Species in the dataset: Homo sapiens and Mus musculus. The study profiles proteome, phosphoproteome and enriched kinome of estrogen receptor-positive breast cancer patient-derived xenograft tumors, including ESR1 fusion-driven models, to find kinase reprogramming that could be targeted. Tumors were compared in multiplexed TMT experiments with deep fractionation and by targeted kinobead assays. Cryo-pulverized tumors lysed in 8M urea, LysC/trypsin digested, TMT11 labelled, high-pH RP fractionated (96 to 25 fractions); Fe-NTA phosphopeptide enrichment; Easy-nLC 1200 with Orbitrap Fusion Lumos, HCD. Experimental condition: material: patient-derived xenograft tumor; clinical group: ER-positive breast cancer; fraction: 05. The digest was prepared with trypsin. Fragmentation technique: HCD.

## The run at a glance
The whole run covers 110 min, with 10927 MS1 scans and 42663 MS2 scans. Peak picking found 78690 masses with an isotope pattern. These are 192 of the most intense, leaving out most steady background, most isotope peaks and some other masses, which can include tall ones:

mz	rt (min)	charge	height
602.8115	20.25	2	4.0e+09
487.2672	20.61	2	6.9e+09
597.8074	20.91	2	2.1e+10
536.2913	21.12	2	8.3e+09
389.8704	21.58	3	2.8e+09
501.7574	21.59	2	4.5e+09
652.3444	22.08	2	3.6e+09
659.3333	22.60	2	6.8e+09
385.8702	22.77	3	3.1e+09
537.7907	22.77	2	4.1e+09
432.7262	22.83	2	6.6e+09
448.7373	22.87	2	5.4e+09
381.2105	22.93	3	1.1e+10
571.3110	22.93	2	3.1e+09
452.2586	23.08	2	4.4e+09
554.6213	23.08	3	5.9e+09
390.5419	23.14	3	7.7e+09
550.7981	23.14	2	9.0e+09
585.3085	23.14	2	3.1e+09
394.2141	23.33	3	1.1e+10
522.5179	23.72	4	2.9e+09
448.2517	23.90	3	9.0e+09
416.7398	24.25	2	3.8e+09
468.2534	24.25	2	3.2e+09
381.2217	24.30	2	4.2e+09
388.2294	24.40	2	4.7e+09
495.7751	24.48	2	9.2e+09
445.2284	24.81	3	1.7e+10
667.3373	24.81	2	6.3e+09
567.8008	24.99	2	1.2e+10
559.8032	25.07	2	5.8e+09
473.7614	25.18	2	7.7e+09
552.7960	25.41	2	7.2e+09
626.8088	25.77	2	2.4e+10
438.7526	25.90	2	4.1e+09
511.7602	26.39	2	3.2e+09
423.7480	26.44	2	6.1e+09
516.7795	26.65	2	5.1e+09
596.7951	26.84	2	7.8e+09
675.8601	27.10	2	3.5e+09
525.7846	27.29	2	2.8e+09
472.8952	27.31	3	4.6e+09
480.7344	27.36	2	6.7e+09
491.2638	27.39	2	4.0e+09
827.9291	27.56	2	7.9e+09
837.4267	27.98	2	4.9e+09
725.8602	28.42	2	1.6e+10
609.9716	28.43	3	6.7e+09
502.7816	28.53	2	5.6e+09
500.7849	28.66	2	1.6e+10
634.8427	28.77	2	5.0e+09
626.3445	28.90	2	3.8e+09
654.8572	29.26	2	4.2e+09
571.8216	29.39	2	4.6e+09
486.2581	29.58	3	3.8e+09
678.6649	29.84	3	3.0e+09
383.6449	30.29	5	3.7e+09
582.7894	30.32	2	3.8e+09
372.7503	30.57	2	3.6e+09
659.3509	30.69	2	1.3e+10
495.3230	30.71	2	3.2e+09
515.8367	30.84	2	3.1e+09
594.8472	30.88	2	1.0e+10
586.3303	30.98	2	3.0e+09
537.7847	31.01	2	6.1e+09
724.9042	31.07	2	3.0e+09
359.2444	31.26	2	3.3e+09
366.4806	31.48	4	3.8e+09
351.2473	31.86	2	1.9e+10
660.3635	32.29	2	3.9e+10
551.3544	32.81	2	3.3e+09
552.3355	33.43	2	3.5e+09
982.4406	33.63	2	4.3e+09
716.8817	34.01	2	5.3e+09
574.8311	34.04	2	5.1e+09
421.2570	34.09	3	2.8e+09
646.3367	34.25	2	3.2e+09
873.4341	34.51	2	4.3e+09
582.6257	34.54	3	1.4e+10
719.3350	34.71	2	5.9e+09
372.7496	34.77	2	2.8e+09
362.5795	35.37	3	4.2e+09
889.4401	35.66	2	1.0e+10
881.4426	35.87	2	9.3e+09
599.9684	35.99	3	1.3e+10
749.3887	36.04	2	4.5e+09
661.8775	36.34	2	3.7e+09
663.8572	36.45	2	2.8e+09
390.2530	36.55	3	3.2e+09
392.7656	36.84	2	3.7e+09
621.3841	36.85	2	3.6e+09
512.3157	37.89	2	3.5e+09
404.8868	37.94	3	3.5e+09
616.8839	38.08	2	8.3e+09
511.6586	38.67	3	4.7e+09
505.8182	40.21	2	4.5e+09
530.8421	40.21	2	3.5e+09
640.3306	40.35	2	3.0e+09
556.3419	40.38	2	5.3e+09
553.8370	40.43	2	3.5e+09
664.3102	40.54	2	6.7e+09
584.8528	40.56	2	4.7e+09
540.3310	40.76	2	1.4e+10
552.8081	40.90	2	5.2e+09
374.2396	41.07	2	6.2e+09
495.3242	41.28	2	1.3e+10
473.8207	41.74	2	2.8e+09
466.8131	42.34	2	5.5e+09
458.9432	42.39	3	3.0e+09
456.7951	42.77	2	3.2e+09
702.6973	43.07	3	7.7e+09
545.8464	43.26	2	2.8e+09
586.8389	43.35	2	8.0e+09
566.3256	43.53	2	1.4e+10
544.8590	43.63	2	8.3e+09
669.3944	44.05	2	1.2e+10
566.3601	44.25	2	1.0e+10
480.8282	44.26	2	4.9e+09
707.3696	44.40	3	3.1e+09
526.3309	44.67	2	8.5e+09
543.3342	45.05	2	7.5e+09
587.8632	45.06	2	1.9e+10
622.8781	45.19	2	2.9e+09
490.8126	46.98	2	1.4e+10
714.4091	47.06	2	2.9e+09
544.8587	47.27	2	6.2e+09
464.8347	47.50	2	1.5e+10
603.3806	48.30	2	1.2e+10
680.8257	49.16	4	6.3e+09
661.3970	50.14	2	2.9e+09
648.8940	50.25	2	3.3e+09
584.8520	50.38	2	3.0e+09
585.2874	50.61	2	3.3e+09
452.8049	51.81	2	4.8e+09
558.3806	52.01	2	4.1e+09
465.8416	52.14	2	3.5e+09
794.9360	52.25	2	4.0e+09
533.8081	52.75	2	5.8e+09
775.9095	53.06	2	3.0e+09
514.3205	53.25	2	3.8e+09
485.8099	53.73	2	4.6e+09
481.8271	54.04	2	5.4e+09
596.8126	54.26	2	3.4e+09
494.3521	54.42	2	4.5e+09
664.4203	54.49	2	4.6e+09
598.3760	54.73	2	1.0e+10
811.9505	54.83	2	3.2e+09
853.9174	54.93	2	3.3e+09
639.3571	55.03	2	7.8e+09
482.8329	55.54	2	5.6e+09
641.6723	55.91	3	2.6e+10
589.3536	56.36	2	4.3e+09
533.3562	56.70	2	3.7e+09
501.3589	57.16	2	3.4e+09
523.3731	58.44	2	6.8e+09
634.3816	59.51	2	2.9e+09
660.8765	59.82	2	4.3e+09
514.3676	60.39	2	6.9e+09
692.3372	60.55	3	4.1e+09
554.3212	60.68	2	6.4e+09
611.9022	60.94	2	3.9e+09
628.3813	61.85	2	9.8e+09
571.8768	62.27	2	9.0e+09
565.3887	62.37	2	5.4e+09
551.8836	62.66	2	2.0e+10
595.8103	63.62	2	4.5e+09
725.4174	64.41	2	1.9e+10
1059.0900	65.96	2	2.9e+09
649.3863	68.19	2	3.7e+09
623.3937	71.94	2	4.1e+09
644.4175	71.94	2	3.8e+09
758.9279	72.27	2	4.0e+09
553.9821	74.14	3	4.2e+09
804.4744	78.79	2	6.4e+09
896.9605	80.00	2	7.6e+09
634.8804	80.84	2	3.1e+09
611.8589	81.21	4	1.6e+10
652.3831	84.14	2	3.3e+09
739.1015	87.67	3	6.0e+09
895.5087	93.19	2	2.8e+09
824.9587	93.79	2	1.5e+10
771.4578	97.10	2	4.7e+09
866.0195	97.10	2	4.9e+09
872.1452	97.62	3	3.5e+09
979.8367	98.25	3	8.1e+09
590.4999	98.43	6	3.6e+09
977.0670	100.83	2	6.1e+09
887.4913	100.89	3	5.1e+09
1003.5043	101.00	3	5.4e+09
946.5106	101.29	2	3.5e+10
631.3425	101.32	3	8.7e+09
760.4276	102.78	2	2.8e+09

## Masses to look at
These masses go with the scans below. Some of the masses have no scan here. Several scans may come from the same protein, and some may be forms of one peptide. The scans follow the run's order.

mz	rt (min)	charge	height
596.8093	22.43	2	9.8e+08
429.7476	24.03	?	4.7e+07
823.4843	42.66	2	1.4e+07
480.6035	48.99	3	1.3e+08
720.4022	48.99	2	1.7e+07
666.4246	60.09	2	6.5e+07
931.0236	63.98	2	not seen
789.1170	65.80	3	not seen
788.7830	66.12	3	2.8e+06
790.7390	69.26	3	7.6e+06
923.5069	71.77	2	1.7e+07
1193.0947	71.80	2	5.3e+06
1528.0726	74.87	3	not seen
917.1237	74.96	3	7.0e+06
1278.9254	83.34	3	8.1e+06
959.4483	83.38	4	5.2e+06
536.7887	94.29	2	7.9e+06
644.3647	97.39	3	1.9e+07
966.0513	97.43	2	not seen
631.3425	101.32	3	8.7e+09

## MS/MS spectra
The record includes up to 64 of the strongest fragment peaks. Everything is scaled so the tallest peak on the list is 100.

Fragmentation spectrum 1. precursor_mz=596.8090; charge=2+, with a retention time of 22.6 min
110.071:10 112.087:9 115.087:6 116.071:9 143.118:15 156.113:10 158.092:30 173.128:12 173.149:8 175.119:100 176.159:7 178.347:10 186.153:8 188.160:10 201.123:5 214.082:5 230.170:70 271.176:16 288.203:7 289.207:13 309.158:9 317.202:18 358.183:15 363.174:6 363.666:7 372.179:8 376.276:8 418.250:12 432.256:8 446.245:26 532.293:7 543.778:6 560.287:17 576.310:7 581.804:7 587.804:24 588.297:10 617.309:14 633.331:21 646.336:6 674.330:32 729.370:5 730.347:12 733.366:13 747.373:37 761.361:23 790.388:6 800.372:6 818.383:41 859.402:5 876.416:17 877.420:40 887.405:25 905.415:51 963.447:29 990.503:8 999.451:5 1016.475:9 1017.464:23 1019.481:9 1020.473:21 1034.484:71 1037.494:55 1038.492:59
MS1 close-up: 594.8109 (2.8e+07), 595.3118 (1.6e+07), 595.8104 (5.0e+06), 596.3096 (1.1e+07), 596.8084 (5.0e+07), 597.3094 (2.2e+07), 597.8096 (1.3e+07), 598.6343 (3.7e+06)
Rank 1: [+229.1629]-SENGGSGSLR (confidence 99%)
Protein: F-BAR domain only protein 2 (FCHO2, Q0JRZ9)
Interpreted peaks: 175.119 -> y1, 288.203 -> y2, 432.256 -> y4, 576.310 -> y6, 633.331 -> y7, 747.373 -> y8, 876.416 -> y9, 317.202 -> b1, 446.245 -> b2, 560.287 -> b3, 617.309 -> b4, 674.330 -> b5, 761.361 -> b6, 818.383 -> b7, 905.415 -> b8, 158.092 -> y1-NH3, 271.176 -> y2-NH3, 729.370 -> y8-H2O, 730.347 -> y8-NH3, 800.372 -> b7-H2O, 887.405 -> b8-H2O, 289.207 -> a1, 418.250 -> a2, 532.293 -> a3, 646.336 -> a5, 733.366 -> a6, 790.388 -> a7, 877.420 -> a8, 587.804 -> parent-H2O²⁺, 588.297 -> parent-NH3²⁺, 173.128 -> internal SL-CO, 201.123 -> internal SL, 112.087 -> imm R-NH3, 230.170 -> whole tag

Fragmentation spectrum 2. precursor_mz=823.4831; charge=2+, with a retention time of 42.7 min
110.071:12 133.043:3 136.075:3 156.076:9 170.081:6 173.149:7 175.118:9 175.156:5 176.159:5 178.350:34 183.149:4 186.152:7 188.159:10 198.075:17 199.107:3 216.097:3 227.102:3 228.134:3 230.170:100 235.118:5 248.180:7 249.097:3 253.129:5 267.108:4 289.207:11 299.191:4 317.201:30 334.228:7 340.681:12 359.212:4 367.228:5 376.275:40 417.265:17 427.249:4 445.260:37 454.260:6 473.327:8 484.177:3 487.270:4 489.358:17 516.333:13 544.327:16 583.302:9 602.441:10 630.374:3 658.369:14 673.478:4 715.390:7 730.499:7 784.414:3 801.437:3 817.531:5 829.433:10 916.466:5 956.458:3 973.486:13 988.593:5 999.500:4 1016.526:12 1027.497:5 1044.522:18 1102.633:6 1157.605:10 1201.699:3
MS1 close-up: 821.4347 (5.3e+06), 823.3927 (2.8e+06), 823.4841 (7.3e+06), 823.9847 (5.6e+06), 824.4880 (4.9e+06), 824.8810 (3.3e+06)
Rank 1: [+229.1629]-SQVNGNSGALIK[+229.1629] (confidence 99%)
Protein: Constitutive coactivator of PPAR-gamma-like protein 2 (FAM120C, Q9NX05)
Interpreted peaks: 376.275 -> y1, 489.358 -> y2, 602.441 -> y3, 673.478 -> y4, 730.499 -> y5, 817.531 -> y6, 988.593 -> y8, 1102.633 -> y9, 1201.699 -> y10, 317.201 -> b1, 445.260 -> b2, 544.327 -> b3, 658.369 -> b4, 715.390 -> b5, 829.433 -> b6, 916.466 -> b7, 973.486 -> b8, 1044.522 -> b9, 1157.605 -> b10, 427.249 -> b2-H2O, 956.458 -> b8-NH3, 1027.497 -> b9-NH3, 289.207 -> a1, 417.265 -> a2, 516.333 -> a3, 630.374 -> a4, 801.437 -> a6, 1016.526 -> a9, 216.097 -> internal SGA, 228.134 -> internal QV, 230.170 -> whole tag

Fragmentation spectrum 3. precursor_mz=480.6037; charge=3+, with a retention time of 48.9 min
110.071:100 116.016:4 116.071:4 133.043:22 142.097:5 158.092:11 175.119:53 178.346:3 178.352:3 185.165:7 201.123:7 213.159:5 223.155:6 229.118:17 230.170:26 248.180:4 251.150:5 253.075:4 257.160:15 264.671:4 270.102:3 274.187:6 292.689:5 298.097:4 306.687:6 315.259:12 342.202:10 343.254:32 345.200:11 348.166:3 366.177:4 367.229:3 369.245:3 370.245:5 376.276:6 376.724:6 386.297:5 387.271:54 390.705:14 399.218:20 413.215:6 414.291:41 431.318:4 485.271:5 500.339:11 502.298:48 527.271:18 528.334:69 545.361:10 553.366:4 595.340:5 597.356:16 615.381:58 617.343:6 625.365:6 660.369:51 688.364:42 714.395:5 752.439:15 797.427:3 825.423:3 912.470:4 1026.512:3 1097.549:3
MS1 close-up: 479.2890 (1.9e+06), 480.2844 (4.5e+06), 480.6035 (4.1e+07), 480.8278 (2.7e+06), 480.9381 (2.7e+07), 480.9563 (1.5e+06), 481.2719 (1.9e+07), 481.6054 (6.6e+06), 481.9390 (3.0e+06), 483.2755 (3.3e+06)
Rank 1: [+229.1629]-LANC[+57.0215]HLDLVR (confidence 99%)
Protein: F-BAR domain only protein 2 (FCHO2, Q0JRZ9)
Interpreted peaks: 175.119 -> y1, 274.187 -> y2, 387.271 -> y3, 502.298 -> y4, 615.381 -> y5, 752.439 -> y6, 376.724 -> y6²⁺, 912.470 -> y7, 1026.512 -> y8, 1097.549 -> y9, 343.254 -> b1, 414.291 -> b2, 528.334 -> b3, 688.364 -> b4, 825.423 -> b5, 413.215 -> b5²⁺, 527.271 -> b7²⁺, 158.092 -> y1-NH3, 257.160 -> y2-NH3, 370.245 -> y3-NH3, 485.271 -> y4-NH3, 315.259 -> a1, 386.297 -> a2, 500.339 -> a3, 660.369 -> a4, 797.427 -> a5, 185.165 -> internal LV-CO, 201.123 -> internal LD-CO, 213.159 -> internal LV, 223.155 -> internal HL-CO, 229.118 -> internal LD, 251.150 -> internal HL, 270.102 -> internal C[+57.0215]H-CO, 298.097 -> internal C[+57.0215]H, 342.202 -> internal LDL, 366.177 -> internal HLD, 110.071 -> imm H, 133.043 -> imm C(cam), 230.170 -> whole tag

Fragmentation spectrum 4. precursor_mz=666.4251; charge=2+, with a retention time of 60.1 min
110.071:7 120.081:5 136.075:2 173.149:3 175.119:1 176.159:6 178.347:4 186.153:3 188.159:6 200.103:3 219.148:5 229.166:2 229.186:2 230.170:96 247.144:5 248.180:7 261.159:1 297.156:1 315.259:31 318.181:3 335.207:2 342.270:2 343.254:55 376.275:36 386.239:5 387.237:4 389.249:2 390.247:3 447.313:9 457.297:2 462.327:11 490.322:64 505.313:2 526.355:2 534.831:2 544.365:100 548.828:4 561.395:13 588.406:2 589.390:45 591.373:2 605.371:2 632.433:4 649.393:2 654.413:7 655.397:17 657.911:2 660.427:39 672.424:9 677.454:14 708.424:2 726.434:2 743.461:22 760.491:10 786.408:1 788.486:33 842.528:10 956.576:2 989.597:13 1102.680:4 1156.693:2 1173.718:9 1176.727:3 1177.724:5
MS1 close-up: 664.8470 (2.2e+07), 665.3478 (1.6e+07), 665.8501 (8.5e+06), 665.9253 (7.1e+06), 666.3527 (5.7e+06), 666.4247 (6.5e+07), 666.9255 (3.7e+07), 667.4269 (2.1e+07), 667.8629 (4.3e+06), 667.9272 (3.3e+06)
Rank 1: [+229.1629]-LFVAQPAK[+229.1629] (confidence 99%)
Protein: TBC1 domain family member 9 (TBC1D9, Q6ZT07)
Interpreted peaks: 376.275 -> y1, 447.313 -> y2, 544.365 -> y3, 672.424 -> y4, 743.461 -> y5, 842.528 -> y6, 989.597 -> y7, 343.254 -> b1, 490.322 -> b2, 589.390 -> b3, 660.427 -> b4, 788.486 -> b5, 956.576 -> b7, 526.355 -> y3-H2O, 654.413 -> y4-H2O, 655.397 -> y4-NH3, 726.434 -> y5-NH3, 315.259 -> a1, 462.327 -> a2, 561.395 -> a3, 632.433 -> a4, 760.491 -> a5, 657.911 -> parent-NH3²⁺, 200.103 -> internal AQ, 219.148 -> internal FV-CO, 247.144 -> internal FV, 297.156 -> internal AQP, 318.181 -> internal FVA, 120.081 -> imm F, 230.170 -> whole tag

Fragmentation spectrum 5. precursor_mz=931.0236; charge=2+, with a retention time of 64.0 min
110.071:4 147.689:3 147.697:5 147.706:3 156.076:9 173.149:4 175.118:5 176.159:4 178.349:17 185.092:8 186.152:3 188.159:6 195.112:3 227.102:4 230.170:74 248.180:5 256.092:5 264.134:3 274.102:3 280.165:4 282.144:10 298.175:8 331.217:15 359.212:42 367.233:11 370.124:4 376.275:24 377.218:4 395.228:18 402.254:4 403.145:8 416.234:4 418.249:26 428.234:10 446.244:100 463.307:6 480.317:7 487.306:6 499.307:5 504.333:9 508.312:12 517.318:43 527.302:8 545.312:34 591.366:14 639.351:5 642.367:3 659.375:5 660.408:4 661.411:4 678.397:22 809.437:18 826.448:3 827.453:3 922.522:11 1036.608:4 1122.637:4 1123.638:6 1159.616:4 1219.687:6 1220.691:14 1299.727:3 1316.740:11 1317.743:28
Rank 1: [+229.1629]-ESVPPSIIMSSQK[+229.1629] (confidence 99%)
Protein: NADH dehydrogenase [ubiquinone] 1 alpha subcomplex subunit 7 (NDUFA7, O95182)
Interpreted peaks: 376.275 -> y1, 504.333 -> y2, 591.366 -> y3, 678.397 -> y4, 809.437 -> y5, 922.522 -> y6, 1122.637 -> y8, 1219.687 -> y9, 1316.740 -> y10, 359.212 -> b1, 446.244 -> b2, 545.312 -> b3, 642.367 -> b4, 826.448 -> b6, 487.306 -> y2-NH3, 1299.727 -> y10-NH3, 428.234 -> b2-H2O, 527.302 -> b3-H2O, 331.217 -> a1, 418.249 -> a2, 517.318 -> a3, 185.092 -> internal PS, 195.112 -> internal PP, 264.134 -> internal PPS-H2O, 280.165 -> internal PSI-H2O, 282.144 -> internal PPS, 298.175 -> internal PSI, 395.228 -> internal PPSI, 508.312 -> internal PPSII, 639.351 -> internal PPSIIM, 230.170 -> whole tag, 827.453 -> b6 isotope, 1123.638 -> y8 isotope

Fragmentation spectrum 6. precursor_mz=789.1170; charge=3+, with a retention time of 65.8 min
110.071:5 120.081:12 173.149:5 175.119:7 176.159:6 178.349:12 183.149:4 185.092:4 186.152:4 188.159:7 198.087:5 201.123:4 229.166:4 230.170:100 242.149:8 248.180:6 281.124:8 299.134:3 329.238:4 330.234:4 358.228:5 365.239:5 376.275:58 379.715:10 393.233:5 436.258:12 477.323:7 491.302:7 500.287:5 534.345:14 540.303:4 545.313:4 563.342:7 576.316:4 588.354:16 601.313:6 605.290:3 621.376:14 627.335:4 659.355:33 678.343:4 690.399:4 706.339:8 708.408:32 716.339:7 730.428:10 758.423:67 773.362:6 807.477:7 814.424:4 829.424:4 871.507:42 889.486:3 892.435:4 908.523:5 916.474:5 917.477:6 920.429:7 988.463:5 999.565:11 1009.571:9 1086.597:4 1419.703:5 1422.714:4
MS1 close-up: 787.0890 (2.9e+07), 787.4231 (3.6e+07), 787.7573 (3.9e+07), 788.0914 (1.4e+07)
Rank 1: [+229.1629]-QGADDGFVTVSLK[+229.1629]PDK[+229.1629] picked at isotope +1 (confidence 99%)
Protein: TBC1 domain family member 9 (TBC1D9, Q6ZT07)
Interpreted peaks: 376.275 -> y1, 491.302 -> y2, 588.354 -> y3, 358.228 -> b1, 601.313 -> b4, 716.339 -> b5, 773.362 -> b6, 920.429 -> b7, 330.234 -> a1, 892.435 -> a7, 120.081 -> imm F, 230.170 -> whole tag

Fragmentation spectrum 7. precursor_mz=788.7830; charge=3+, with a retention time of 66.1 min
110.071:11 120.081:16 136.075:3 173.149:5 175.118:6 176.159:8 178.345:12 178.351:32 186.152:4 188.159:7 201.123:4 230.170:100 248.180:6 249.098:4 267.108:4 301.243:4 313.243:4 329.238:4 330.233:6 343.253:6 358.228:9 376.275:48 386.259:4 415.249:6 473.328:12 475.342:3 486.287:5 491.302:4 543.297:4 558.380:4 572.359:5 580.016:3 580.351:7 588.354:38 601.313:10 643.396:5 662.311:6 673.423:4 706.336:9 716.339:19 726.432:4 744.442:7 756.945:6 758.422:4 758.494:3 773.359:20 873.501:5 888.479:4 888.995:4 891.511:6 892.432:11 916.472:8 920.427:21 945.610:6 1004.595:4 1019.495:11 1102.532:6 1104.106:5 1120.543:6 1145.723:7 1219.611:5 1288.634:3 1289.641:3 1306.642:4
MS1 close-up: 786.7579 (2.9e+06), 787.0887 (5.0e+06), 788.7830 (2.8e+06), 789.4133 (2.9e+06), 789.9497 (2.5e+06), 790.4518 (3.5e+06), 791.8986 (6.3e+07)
Rank 1: [+229.1629]-QGADDGFVTVSLK[+229.1629]PDK[+229.1629] (confidence 99%)
Protein: TBC1 domain family member 9 (TBC1D9, Q6ZT07)
Interpreted peaks: 376.275 -> y1, 491.302 -> y2, 588.354 -> y3, 945.610 -> y4, 1145.723 -> y6, 673.423 -> y8²⁺, 358.228 -> b1, 415.249 -> b2, 486.287 -> b3, 601.313 -> b4, 716.339 -> b5, 773.359 -> b6, 920.427 -> b7, 1019.495 -> b8, 1120.543 -> b9, 1219.611 -> b10, 1306.642 -> b11, 888.995 -> b13²⁺, 1102.532 -> b9-H2O, 1288.634 -> b11-H2O, 330.233 -> a1, 892.432 -> a7, 201.123 -> internal VT, 558.380 -> internal SLK[+229.1629], 120.081 -> imm F, 230.170 -> whole tag, 1289.641 -> b11-H2O isotope

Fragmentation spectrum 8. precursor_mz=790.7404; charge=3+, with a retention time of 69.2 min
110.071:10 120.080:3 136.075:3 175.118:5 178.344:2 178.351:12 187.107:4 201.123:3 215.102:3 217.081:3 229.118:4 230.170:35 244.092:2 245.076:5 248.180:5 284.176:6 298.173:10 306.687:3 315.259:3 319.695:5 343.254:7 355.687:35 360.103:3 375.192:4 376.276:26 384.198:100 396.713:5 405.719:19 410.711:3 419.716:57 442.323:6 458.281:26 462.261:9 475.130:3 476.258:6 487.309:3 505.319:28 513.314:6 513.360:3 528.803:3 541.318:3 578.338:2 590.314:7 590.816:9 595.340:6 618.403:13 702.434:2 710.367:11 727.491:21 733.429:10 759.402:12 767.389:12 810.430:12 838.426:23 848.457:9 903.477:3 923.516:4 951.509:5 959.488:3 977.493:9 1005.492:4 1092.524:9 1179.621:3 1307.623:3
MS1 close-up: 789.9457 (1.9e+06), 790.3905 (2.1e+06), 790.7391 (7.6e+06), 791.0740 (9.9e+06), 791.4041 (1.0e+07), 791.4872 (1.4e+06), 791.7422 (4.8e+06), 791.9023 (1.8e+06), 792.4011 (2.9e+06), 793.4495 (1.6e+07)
Rank 1: [+229.1629]-LDHDGAILDVDEDDIEK[+229.1629] (confidence 99%)
Protein: Unconventional myosin-XVIIIa (Myo18a, Q9JMH9, Mus musculus)
Interpreted peaks: 376.276 -> y1, 505.319 -> y2, 618.403 -> y3, 733.429 -> y4, 848.457 -> y5, 977.493 -> y6, 1092.524 -> y7, 343.254 -> b1, 458.281 -> b2, 595.340 -> b3, 298.173 -> b3²⁺, 710.367 -> b4, 355.687 -> b4²⁺, 767.389 -> b5, 384.198 -> b5²⁺, 838.426 -> b6, 419.716 -> b6²⁺, 951.509 -> b7, 476.258 -> b7²⁺, 1179.621 -> b9, 590.314 -> b9²⁺, 487.309 -> y2-H2O, 959.488 -> y6-H2O, 375.192 -> b5-H2O²⁺, 410.711 -> b6-H2O²⁺, 315.259 -> a1, 810.430 -> a6, 923.516 -> a7, 187.107 -> internal DV-CO, 201.123 -> internal LD-CO, 215.102 -> internal DV, 217.081 -> internal DE-CO, 229.118 -> internal LD, 244.092 -> internal DGA, 245.076 -> internal DE, 360.103 -> internal DED, 475.130 -> internal DEDD, 110.071 -> imm H, 230.170 -> whole tag, 590.816 -> b9²⁺ isotope

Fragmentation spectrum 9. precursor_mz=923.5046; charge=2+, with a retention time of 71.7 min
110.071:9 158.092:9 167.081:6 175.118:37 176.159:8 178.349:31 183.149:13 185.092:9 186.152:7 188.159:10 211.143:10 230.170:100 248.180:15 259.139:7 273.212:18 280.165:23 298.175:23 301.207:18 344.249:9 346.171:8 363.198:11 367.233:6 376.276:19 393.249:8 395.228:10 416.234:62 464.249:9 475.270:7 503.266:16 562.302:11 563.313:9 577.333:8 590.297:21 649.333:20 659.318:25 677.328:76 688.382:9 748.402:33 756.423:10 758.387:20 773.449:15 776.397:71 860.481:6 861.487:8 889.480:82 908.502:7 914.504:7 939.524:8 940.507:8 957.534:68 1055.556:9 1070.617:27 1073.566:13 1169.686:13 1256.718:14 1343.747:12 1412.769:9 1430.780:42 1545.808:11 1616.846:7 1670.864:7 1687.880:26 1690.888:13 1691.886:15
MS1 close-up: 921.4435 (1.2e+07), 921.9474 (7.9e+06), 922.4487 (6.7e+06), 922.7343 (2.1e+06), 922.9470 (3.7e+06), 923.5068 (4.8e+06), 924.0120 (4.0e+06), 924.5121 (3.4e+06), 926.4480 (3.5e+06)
Rank 1: [+229.1629]-ADSSSVLPSPLSISTR (confidence 99%)
Protein: TBC1 domain family member 9 (TBC1D9, Q6ZT07)
Interpreted peaks: 175.118 -> y1, 363.198 -> y3, 563.313 -> y5, 773.449 -> y7, 860.481 -> y8, 957.534 -> y9, 1070.617 -> y10, 1169.686 -> y11, 1256.718 -> y12, 1343.747 -> y13, 1430.780 -> y14, 1545.808 -> y15, 301.207 -> b1, 416.234 -> b2, 503.266 -> b3, 590.297 -> b4, 677.328 -> b5, 776.397 -> b6, 889.480 -> b7, 1073.566 -> b9, 158.092 -> y1-NH3, 259.139 -> y2-NH3, 346.171 -> y3-NH3, 756.423 -> y7-NH3, 939.524 -> y9-H2O, 940.507 -> y9-NH3, 1412.769 -> y14-H2O, 659.318 -> b5-H2O, 758.387 -> b6-H2O, 1055.556 -> b9-H2O, 273.212 -> a1, 475.270 -> a3, 562.302 -> a4, 649.333 -> a5, 748.402 -> a6, 861.487 -> a7, 914.504 -> parent-H2O²⁺, 167.081 -> internal PS-H2O, 183.149 -> internal LP-CO, 185.092 -> internal PS, 211.143 -> internal LP, 280.165 -> internal LPS-H2O, 298.175 -> internal LPS, 395.228 -> internal LPSP, 230.170 -> whole tag

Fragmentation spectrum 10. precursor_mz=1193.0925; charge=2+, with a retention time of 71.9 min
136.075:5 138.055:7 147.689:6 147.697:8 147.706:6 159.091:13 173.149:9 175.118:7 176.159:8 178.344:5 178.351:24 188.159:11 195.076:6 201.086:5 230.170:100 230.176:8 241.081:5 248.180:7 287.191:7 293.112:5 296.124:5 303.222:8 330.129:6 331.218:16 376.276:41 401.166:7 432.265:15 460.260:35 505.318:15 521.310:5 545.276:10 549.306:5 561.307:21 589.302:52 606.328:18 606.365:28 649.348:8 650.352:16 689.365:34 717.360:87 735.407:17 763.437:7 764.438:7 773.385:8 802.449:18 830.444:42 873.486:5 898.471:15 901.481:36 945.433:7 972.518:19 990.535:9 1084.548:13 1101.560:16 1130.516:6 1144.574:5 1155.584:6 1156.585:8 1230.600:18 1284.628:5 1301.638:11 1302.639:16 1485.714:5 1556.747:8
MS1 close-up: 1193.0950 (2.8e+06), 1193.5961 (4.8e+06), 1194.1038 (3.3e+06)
Rank 1: [+229.1629]-TEEQIAAEEAWYETEK[+229.1629] (confidence 99%)
Protein: Unconventional myosin-XVIIIa (Myo18a, Q9JMH9, Mus musculus)
Interpreted peaks: 376.276 -> y1, 505.318 -> y2, 606.365 -> y3, 735.407 -> y4, 898.471 -> y5, 1084.548 -> y6, 1155.584 -> y7, 1284.628 -> y8, 331.218 -> b1, 460.260 -> b2, 589.302 -> b3, 717.360 -> b4, 830.444 -> b5, 901.481 -> b6, 972.518 -> b7, 1101.560 -> b8, 1230.600 -> b9, 1301.638 -> b10, 303.222 -> a1, 432.265 -> a2, 561.307 -> a3, 689.365 -> a4, 802.449 -> a5, 873.486 -> a6, 201.086 -> internal AE, 293.112 -> internal YE, 330.129 -> internal AEE, 401.166 -> internal AAEE, 136.075 -> imm Y, 159.091 -> imm W, 230.170 -> whole tag, 1156.585 -> y7 isotope, 1302.639 -> b10 isotope

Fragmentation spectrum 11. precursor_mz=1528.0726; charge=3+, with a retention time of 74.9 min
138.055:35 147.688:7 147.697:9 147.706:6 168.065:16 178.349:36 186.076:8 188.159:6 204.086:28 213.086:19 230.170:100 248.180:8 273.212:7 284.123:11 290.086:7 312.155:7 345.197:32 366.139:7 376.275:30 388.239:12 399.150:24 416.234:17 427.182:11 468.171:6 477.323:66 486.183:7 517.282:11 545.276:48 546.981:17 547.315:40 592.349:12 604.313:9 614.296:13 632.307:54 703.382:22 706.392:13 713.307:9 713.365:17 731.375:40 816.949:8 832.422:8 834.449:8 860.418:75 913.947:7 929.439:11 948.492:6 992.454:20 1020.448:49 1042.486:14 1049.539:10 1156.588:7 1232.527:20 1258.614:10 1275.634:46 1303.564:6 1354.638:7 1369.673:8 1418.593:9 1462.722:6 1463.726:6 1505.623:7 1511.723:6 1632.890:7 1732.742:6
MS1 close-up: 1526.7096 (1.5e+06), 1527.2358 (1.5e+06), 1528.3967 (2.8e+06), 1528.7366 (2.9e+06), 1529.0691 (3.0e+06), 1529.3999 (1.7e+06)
Rank 1: [+229.1629]-DAESVEC[+57.0215]PDADSLNIPDVDEEGYSIK[+229.1629]PETNQNDTK[+229.1629] (confidence 90%)
Protein: F-BAR domain only protein 2 (FCHO2, Q0JRZ9)
Interpreted peaks: 376.275 -> y1, 477.323 -> y2, 592.349 -> y3, 706.392 -> y4, 834.449 -> y5, 948.492 -> y6, 1049.539 -> y7, 1275.634 -> y9, 1632.890 -> y10, 816.949 -> y10²⁺, 345.197 -> b1, 416.234 -> b2, 545.276 -> b3, 632.307 -> b4, 731.375 -> b5, 860.418 -> b6, 1020.448 -> b7, 1232.527 -> b9, 1303.564 -> b10, 1418.593 -> b11, 1505.623 -> b12, 1732.742 -> b14, 1258.614 -> y9-NH3, 614.296 -> b4-H2O, 713.365 -> b5-H2O, 388.239 -> a2, 517.282 -> a3, 604.313 -> a4, 703.382 -> a5, 832.422 -> a6, 992.454 -> a7, 213.086 -> internal PD, 284.123 -> internal PDA, 312.155 -> internal PDV, 399.150 -> internal PDAD, 427.182 -> internal PDVD, 486.183 -> internal PDADS, 230.170 -> whole tag

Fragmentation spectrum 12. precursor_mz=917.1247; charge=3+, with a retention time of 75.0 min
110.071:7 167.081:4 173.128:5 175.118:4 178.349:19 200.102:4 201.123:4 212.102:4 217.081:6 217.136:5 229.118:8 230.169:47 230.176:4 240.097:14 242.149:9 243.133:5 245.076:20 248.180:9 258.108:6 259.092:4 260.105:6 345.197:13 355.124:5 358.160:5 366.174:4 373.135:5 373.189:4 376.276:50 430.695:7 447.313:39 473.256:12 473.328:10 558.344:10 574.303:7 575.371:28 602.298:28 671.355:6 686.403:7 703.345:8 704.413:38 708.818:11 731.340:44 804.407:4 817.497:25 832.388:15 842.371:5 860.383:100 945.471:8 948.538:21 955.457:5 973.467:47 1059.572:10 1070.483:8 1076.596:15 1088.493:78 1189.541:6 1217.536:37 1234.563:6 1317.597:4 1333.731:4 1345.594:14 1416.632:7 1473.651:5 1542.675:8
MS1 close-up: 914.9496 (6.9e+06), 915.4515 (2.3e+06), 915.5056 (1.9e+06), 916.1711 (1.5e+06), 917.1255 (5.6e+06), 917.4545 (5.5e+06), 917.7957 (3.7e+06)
Rank 1: [+229.1629]-DQEEELDEQAGSIQMLEQAK[+229.1629] (confidence 99%)
Protein: Unconventional myosin-XVIIIa (Myo18a, Q9JMH9, Mus musculus)
Interpreted peaks: 376.276 -> y1, 447.313 -> y2, 575.371 -> y3, 704.413 -> y4, 817.497 -> y5, 948.538 -> y6, 1076.596 -> y7, 1333.731 -> y10, 345.197 -> b1, 473.256 -> b2, 602.298 -> b3, 731.340 -> b4, 860.383 -> b5, 973.467 -> b6, 1088.493 -> b7, 1217.536 -> b8, 1345.594 -> b9, 1416.632 -> b10, 1473.651 -> b11, 558.344 -> y3-NH3, 686.403 -> y4-H2O, 1059.572 -> y7-NH3, 842.371 -> b5-H2O, 955.457 -> b6-H2O, 1070.483 -> b7-H2O, 1542.675 -> b12-H2O, 574.303 -> a3, 703.345 -> a4, 832.388 -> a5, 945.471 -> a6, 1189.541 -> a8, 1317.597 -> a9, 173.128 -> internal SI-CO, 200.102 -> internal QA, 201.123 -> internal SI, 217.081 -> internal DE-CO, 229.118 -> internal LD, 240.097 -> internal QE-H2O, 242.149 -> internal IQ, 243.133 -> internal EL, 245.076 -> internal DE, 258.108 -> internal QE, 259.092 -> internal EE, 260.105 -> internal QM, 355.124 -> internal DEQ-H2O, 358.160 -> internal ELD, 373.135 -> internal DEQ, 373.189 -> internal IQM, 230.169 -> whole tag

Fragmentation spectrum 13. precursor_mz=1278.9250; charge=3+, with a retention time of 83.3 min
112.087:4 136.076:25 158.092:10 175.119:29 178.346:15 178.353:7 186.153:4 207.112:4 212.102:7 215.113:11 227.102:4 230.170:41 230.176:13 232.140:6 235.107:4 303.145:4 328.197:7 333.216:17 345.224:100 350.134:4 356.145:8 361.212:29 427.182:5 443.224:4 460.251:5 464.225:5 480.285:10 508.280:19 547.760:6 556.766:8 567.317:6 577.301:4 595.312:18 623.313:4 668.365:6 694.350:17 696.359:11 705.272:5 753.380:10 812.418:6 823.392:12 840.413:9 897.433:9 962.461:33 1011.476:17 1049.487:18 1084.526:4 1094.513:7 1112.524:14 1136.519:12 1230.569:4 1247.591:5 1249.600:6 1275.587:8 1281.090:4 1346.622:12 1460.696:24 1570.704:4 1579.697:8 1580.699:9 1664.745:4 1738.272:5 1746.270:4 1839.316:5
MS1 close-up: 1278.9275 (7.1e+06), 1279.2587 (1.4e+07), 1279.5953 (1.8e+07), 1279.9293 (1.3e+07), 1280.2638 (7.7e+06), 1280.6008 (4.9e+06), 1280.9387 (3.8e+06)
Rank 1: [+229.1629]-MFSTGSGNTYAYGVMDSGYRPNLSPEEAYDLGR (confidence 99%)
Protein: Proteasome subunit beta type-8 (PSMB8, P28062)
Interpreted peaks: 175.119 -> y1, 232.140 -> y2, 345.224 -> y3, 460.251 -> y4, 623.313 -> y5, 694.350 -> y6, 823.392 -> y7, 1049.487 -> y9, 1136.519 -> y10, 1249.600 -> y11, 1460.696 -> y13, 962.461 -> y17²⁺, 361.212 -> b1, 508.280 -> b2, 595.312 -> b3, 696.359 -> b4, 753.380 -> b5, 840.413 -> b6, 897.433 -> b7, 1011.476 -> b8, 1112.524 -> b9, 1275.587 -> b10, 1346.622 -> b11, 158.092 -> y1-NH3, 215.113 -> y2-NH3, 328.197 -> y3-NH3, 443.224 -> y4-NH3, 577.301 -> b3-H2O, 1094.513 -> b9-H2O, 333.216 -> a1, 480.285 -> a2, 567.317 -> a3, 668.365 -> a4, 812.418 -> a6, 1084.526 -> a9, 1247.591 -> a10, 207.112 -> internal FS-CO, 212.102 -> internal PN, 227.102 -> internal PE, 235.107 -> internal FS, 350.134 -> internal AYD, 356.145 -> internal PEE, 427.182 -> internal PEEA, 464.225 -> internal SGYR, 705.272 -> internal PEEAYD, 112.087 -> imm R-NH3, 136.076 -> imm Y, 230.170 -> whole tag

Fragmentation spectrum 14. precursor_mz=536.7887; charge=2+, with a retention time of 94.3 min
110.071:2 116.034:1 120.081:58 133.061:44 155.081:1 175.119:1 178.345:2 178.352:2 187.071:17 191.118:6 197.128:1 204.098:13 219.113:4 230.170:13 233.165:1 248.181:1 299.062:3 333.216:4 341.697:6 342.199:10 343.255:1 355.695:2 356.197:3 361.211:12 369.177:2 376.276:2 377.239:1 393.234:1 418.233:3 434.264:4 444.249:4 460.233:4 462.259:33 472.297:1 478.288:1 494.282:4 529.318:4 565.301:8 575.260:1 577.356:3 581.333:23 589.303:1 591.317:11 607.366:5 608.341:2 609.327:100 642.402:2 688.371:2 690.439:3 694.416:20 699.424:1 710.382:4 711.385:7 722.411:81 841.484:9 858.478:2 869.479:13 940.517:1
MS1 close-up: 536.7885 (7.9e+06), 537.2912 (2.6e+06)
Rank 1: [+229.1629]-MTFLFAN (confidence 99%)
Protein: TBC1 domain family member 9 (TBC1D9, Q6ZT07) (or a close relative)
Interpreted peaks: 133.061 -> y1, 204.098 -> y2, 361.211 -> b1, 462.259 -> b2, 609.327 -> b3, 722.411 -> b4, 869.479 -> b5, 940.517 -> b6, 116.034 -> y1-NH3, 187.071 -> y2-NH3, 444.249 -> b2-H2O, 591.317 -> b3-H2O, 333.216 -> a1, 434.264 -> a2, 581.333 -> a3, 694.416 -> a4, 841.484 -> a5, 191.118 -> internal FA-CO, 219.113 -> internal FA, 120.081 -> imm F, 230.170 -> whole tag

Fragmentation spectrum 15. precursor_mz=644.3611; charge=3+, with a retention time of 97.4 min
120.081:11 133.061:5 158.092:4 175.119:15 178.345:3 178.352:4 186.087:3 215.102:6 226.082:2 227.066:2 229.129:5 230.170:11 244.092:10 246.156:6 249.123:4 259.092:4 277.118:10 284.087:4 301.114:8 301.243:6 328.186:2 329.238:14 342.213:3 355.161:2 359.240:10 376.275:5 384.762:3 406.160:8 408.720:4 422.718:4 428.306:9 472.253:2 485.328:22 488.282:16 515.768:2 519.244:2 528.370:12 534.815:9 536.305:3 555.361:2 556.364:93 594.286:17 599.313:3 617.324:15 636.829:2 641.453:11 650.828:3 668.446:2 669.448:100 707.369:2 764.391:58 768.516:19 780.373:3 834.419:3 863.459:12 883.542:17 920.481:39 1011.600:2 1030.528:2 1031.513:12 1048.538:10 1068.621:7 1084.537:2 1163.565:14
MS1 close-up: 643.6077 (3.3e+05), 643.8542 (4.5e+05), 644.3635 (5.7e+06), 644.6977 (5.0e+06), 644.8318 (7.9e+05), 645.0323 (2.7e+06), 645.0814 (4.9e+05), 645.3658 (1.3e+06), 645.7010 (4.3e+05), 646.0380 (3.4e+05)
Rank 1: [+229.1629]-VVGALVDQGVFEELAR (confidence 99%)
Protein: TBC1 domain family member 9 (TBC1D9, Q6ZT07)
Interpreted peaks: 175.119 -> y1, 246.156 -> y2, 359.240 -> y3, 488.282 -> y4, 617.324 -> y5, 764.391 -> y6, 863.459 -> y7, 920.481 -> y8, 1048.538 -> y9, 1163.565 -> y10, 329.238 -> b1, 428.306 -> b2, 485.328 -> b3, 556.364 -> b4, 669.448 -> b5, 768.516 -> b6, 883.542 -> b7, 1011.600 -> b8, 1068.621 -> b9, 158.092 -> y1-NH3, 229.129 -> y2-NH3, 342.213 -> y3-NH3, 599.313 -> y5-H2O, 1030.528 -> y9-H2O, 1031.513 -> y9-NH3, 515.768 -> y9-H2O²⁺, 301.243 -> a1, 528.370 -> a4, 641.453 -> a5, 186.087 -> internal QG, 215.102 -> internal VD, 244.092 -> internal DQ, 249.123 -> internal FE-CO, 259.092 -> internal EE, 277.118 -> internal FE, 301.114 -> internal DQG, 328.186 -> internal LVD, 406.160 -> internal FEE, 519.244 -> internal FEEL, 120.081 -> imm F, 230.170 -> whole tag

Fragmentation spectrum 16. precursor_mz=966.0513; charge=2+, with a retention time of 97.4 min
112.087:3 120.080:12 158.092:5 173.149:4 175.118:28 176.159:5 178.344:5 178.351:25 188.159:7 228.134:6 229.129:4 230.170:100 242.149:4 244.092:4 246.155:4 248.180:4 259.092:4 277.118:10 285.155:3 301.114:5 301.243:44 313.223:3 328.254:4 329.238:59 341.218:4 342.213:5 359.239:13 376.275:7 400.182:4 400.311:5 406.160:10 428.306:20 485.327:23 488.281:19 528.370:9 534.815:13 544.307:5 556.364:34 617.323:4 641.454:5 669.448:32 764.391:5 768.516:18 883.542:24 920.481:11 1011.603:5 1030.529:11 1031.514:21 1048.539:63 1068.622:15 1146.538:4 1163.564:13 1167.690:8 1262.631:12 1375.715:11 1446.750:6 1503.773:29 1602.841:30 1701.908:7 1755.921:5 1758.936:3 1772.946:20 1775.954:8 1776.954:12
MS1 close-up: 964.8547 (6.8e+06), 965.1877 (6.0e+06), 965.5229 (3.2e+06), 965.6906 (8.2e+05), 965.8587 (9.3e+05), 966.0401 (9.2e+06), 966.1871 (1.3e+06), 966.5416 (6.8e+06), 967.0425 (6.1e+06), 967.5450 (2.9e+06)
Same neutral mass as scan 15, at another charge and at about the same time. The peaks in common include that scan's y2, y3, y4, y5, y6, y8, y9 and y10.
Rank 1: [+229.1629]-VVGALVDQGVFEELAR (confidence 90%)
Protein: TBC1 domain family member 9 (TBC1D9, Q6ZT07)
Interpreted peaks: 175.118 -> y1, 246.155 -> y2, 359.239 -> y3, 488.281 -> y4, 617.323 -> y5, 764.391 -> y6, 920.481 -> y8, 1048.539 -> y9, 1163.564 -> y10, 1262.631 -> y11, 1375.715 -> y12, 1446.750 -> y13, 1503.773 -> y14, 1602.841 -> y15, 329.238 -> b1, 428.306 -> b2, 485.327 -> b3, 556.364 -> b4, 669.448 -> b5, 768.516 -> b6, 883.542 -> b7, 1011.603 -> b8, 1068.622 -> b9, 1167.690 -> b10, 158.092 -> y1-NH3, 229.129 -> y2-NH3, 342.213 -> y3-NH3, 1030.529 -> y9-H2O, 1031.514 -> y9-NH3, 1146.538 -> y10-NH3, 301.243 -> a1, 400.311 -> a2, 528.370 -> a4, 641.454 -> a5, 228.134 -> internal VGA, 242.149 -> internal GAL, 244.092 -> internal DQ, 259.092 -> internal EE, 277.118 -> internal FE, 285.155 -> internal QGV, 301.114 -> internal DQG, 341.218 -> internal VGAL, 400.182 -> internal VDQG, 406.160 -> internal FEE, 112.087 -> imm R-NH3, 120.080 -> imm F, 230.170 -> whole tag

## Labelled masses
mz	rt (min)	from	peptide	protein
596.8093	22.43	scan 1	[+229.1629]-SENGGSGSLR	FCHO2
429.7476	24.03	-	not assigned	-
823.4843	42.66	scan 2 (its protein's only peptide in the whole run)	[+229.1629]-SQVNGNSGALIK[+229.1629]	FAM120C (rests on one peptide)
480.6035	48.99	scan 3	[+229.1629]-LANC[+57.0215]HLDLVR	FCHO2
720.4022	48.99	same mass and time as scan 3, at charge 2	[+229.1629]-LANC[+57.0215]HLDLVR	FCHO2
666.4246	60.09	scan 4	[+229.1629]-LFVAQPAK[+229.1629]	TBC1D9
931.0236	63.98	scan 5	[+229.1629]-ESVPPSIIMSSQK[+229.1629]	NDUFA7
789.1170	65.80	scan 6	[+229.1629]-QGADDGFVTVSLK[+229.1629]PDK[+229.1629] picked at isotope +1	TBC1D9
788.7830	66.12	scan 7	[+229.1629]-QGADDGFVTVSLK[+229.1629]PDK[+229.1629]	TBC1D9
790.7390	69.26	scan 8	[+229.1629]-LDHDGAILDVDEDDIEK[+229.1629]	Myo18a
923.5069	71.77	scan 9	[+229.1629]-ADSSSVLPSPLSISTR	TBC1D9
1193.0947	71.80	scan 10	[+229.1629]-TEEQIAAEEAWYETEK[+229.1629]	Myo18a
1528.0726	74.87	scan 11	[+229.1629]-DAESVEC[+57.0215]PDADSLNIPDVDEEGYSIK[+229.1629]PETNQNDTK[+229.1629]	FCHO2
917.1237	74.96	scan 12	[+229.1629]-DQEEELDEQAGSIQMLEQAK[+229.1629]	Myo18a
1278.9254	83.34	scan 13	[+229.1629]-MFSTGSGNTYAYGVMDSGYRPNLSPEEAYDLGR	PSMB8
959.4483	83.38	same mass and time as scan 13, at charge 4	[+229.1629]-MFSTGSGNTYAYGVMDSGYRPNLSPEEAYDLGR	PSMB8
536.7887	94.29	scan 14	[+229.1629]-MTFLFAN	TBC1D9 (or a close relative)
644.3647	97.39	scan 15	[+229.1629]-VVGALVDQGVFEELAR	TBC1D9
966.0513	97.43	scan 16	[+229.1629]-VVGALVDQGVFEELAR	TBC1D9
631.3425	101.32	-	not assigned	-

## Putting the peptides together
- Scans 1, 3 and 11: 3 peptides of F-BAR domain only protein 2 (FCHO2, Q0JRZ9). These scans cover residues 83-92, 301-335 and 745-754 of its 810 residues.
- Scans 4, 6, 7, 9, 14, 15 and 16: 5 peptides of TBC1 domain family member 9 (TBC1D9, Q6ZT07). These scans cover residues 360-375, 378-384, 639-654, 976-991 and 1069-1076 of its 1266 residues. 1 of the peptides could also come from a close relative.
- Scans 8, 10 and 12: 3 peptides of Unconventional myosin-XVIIIa (Myo18a, Q9JMH9, Mus musculus). These scans cover residues 336-351, 382-398 and 1549-1568 of its 2050 residues.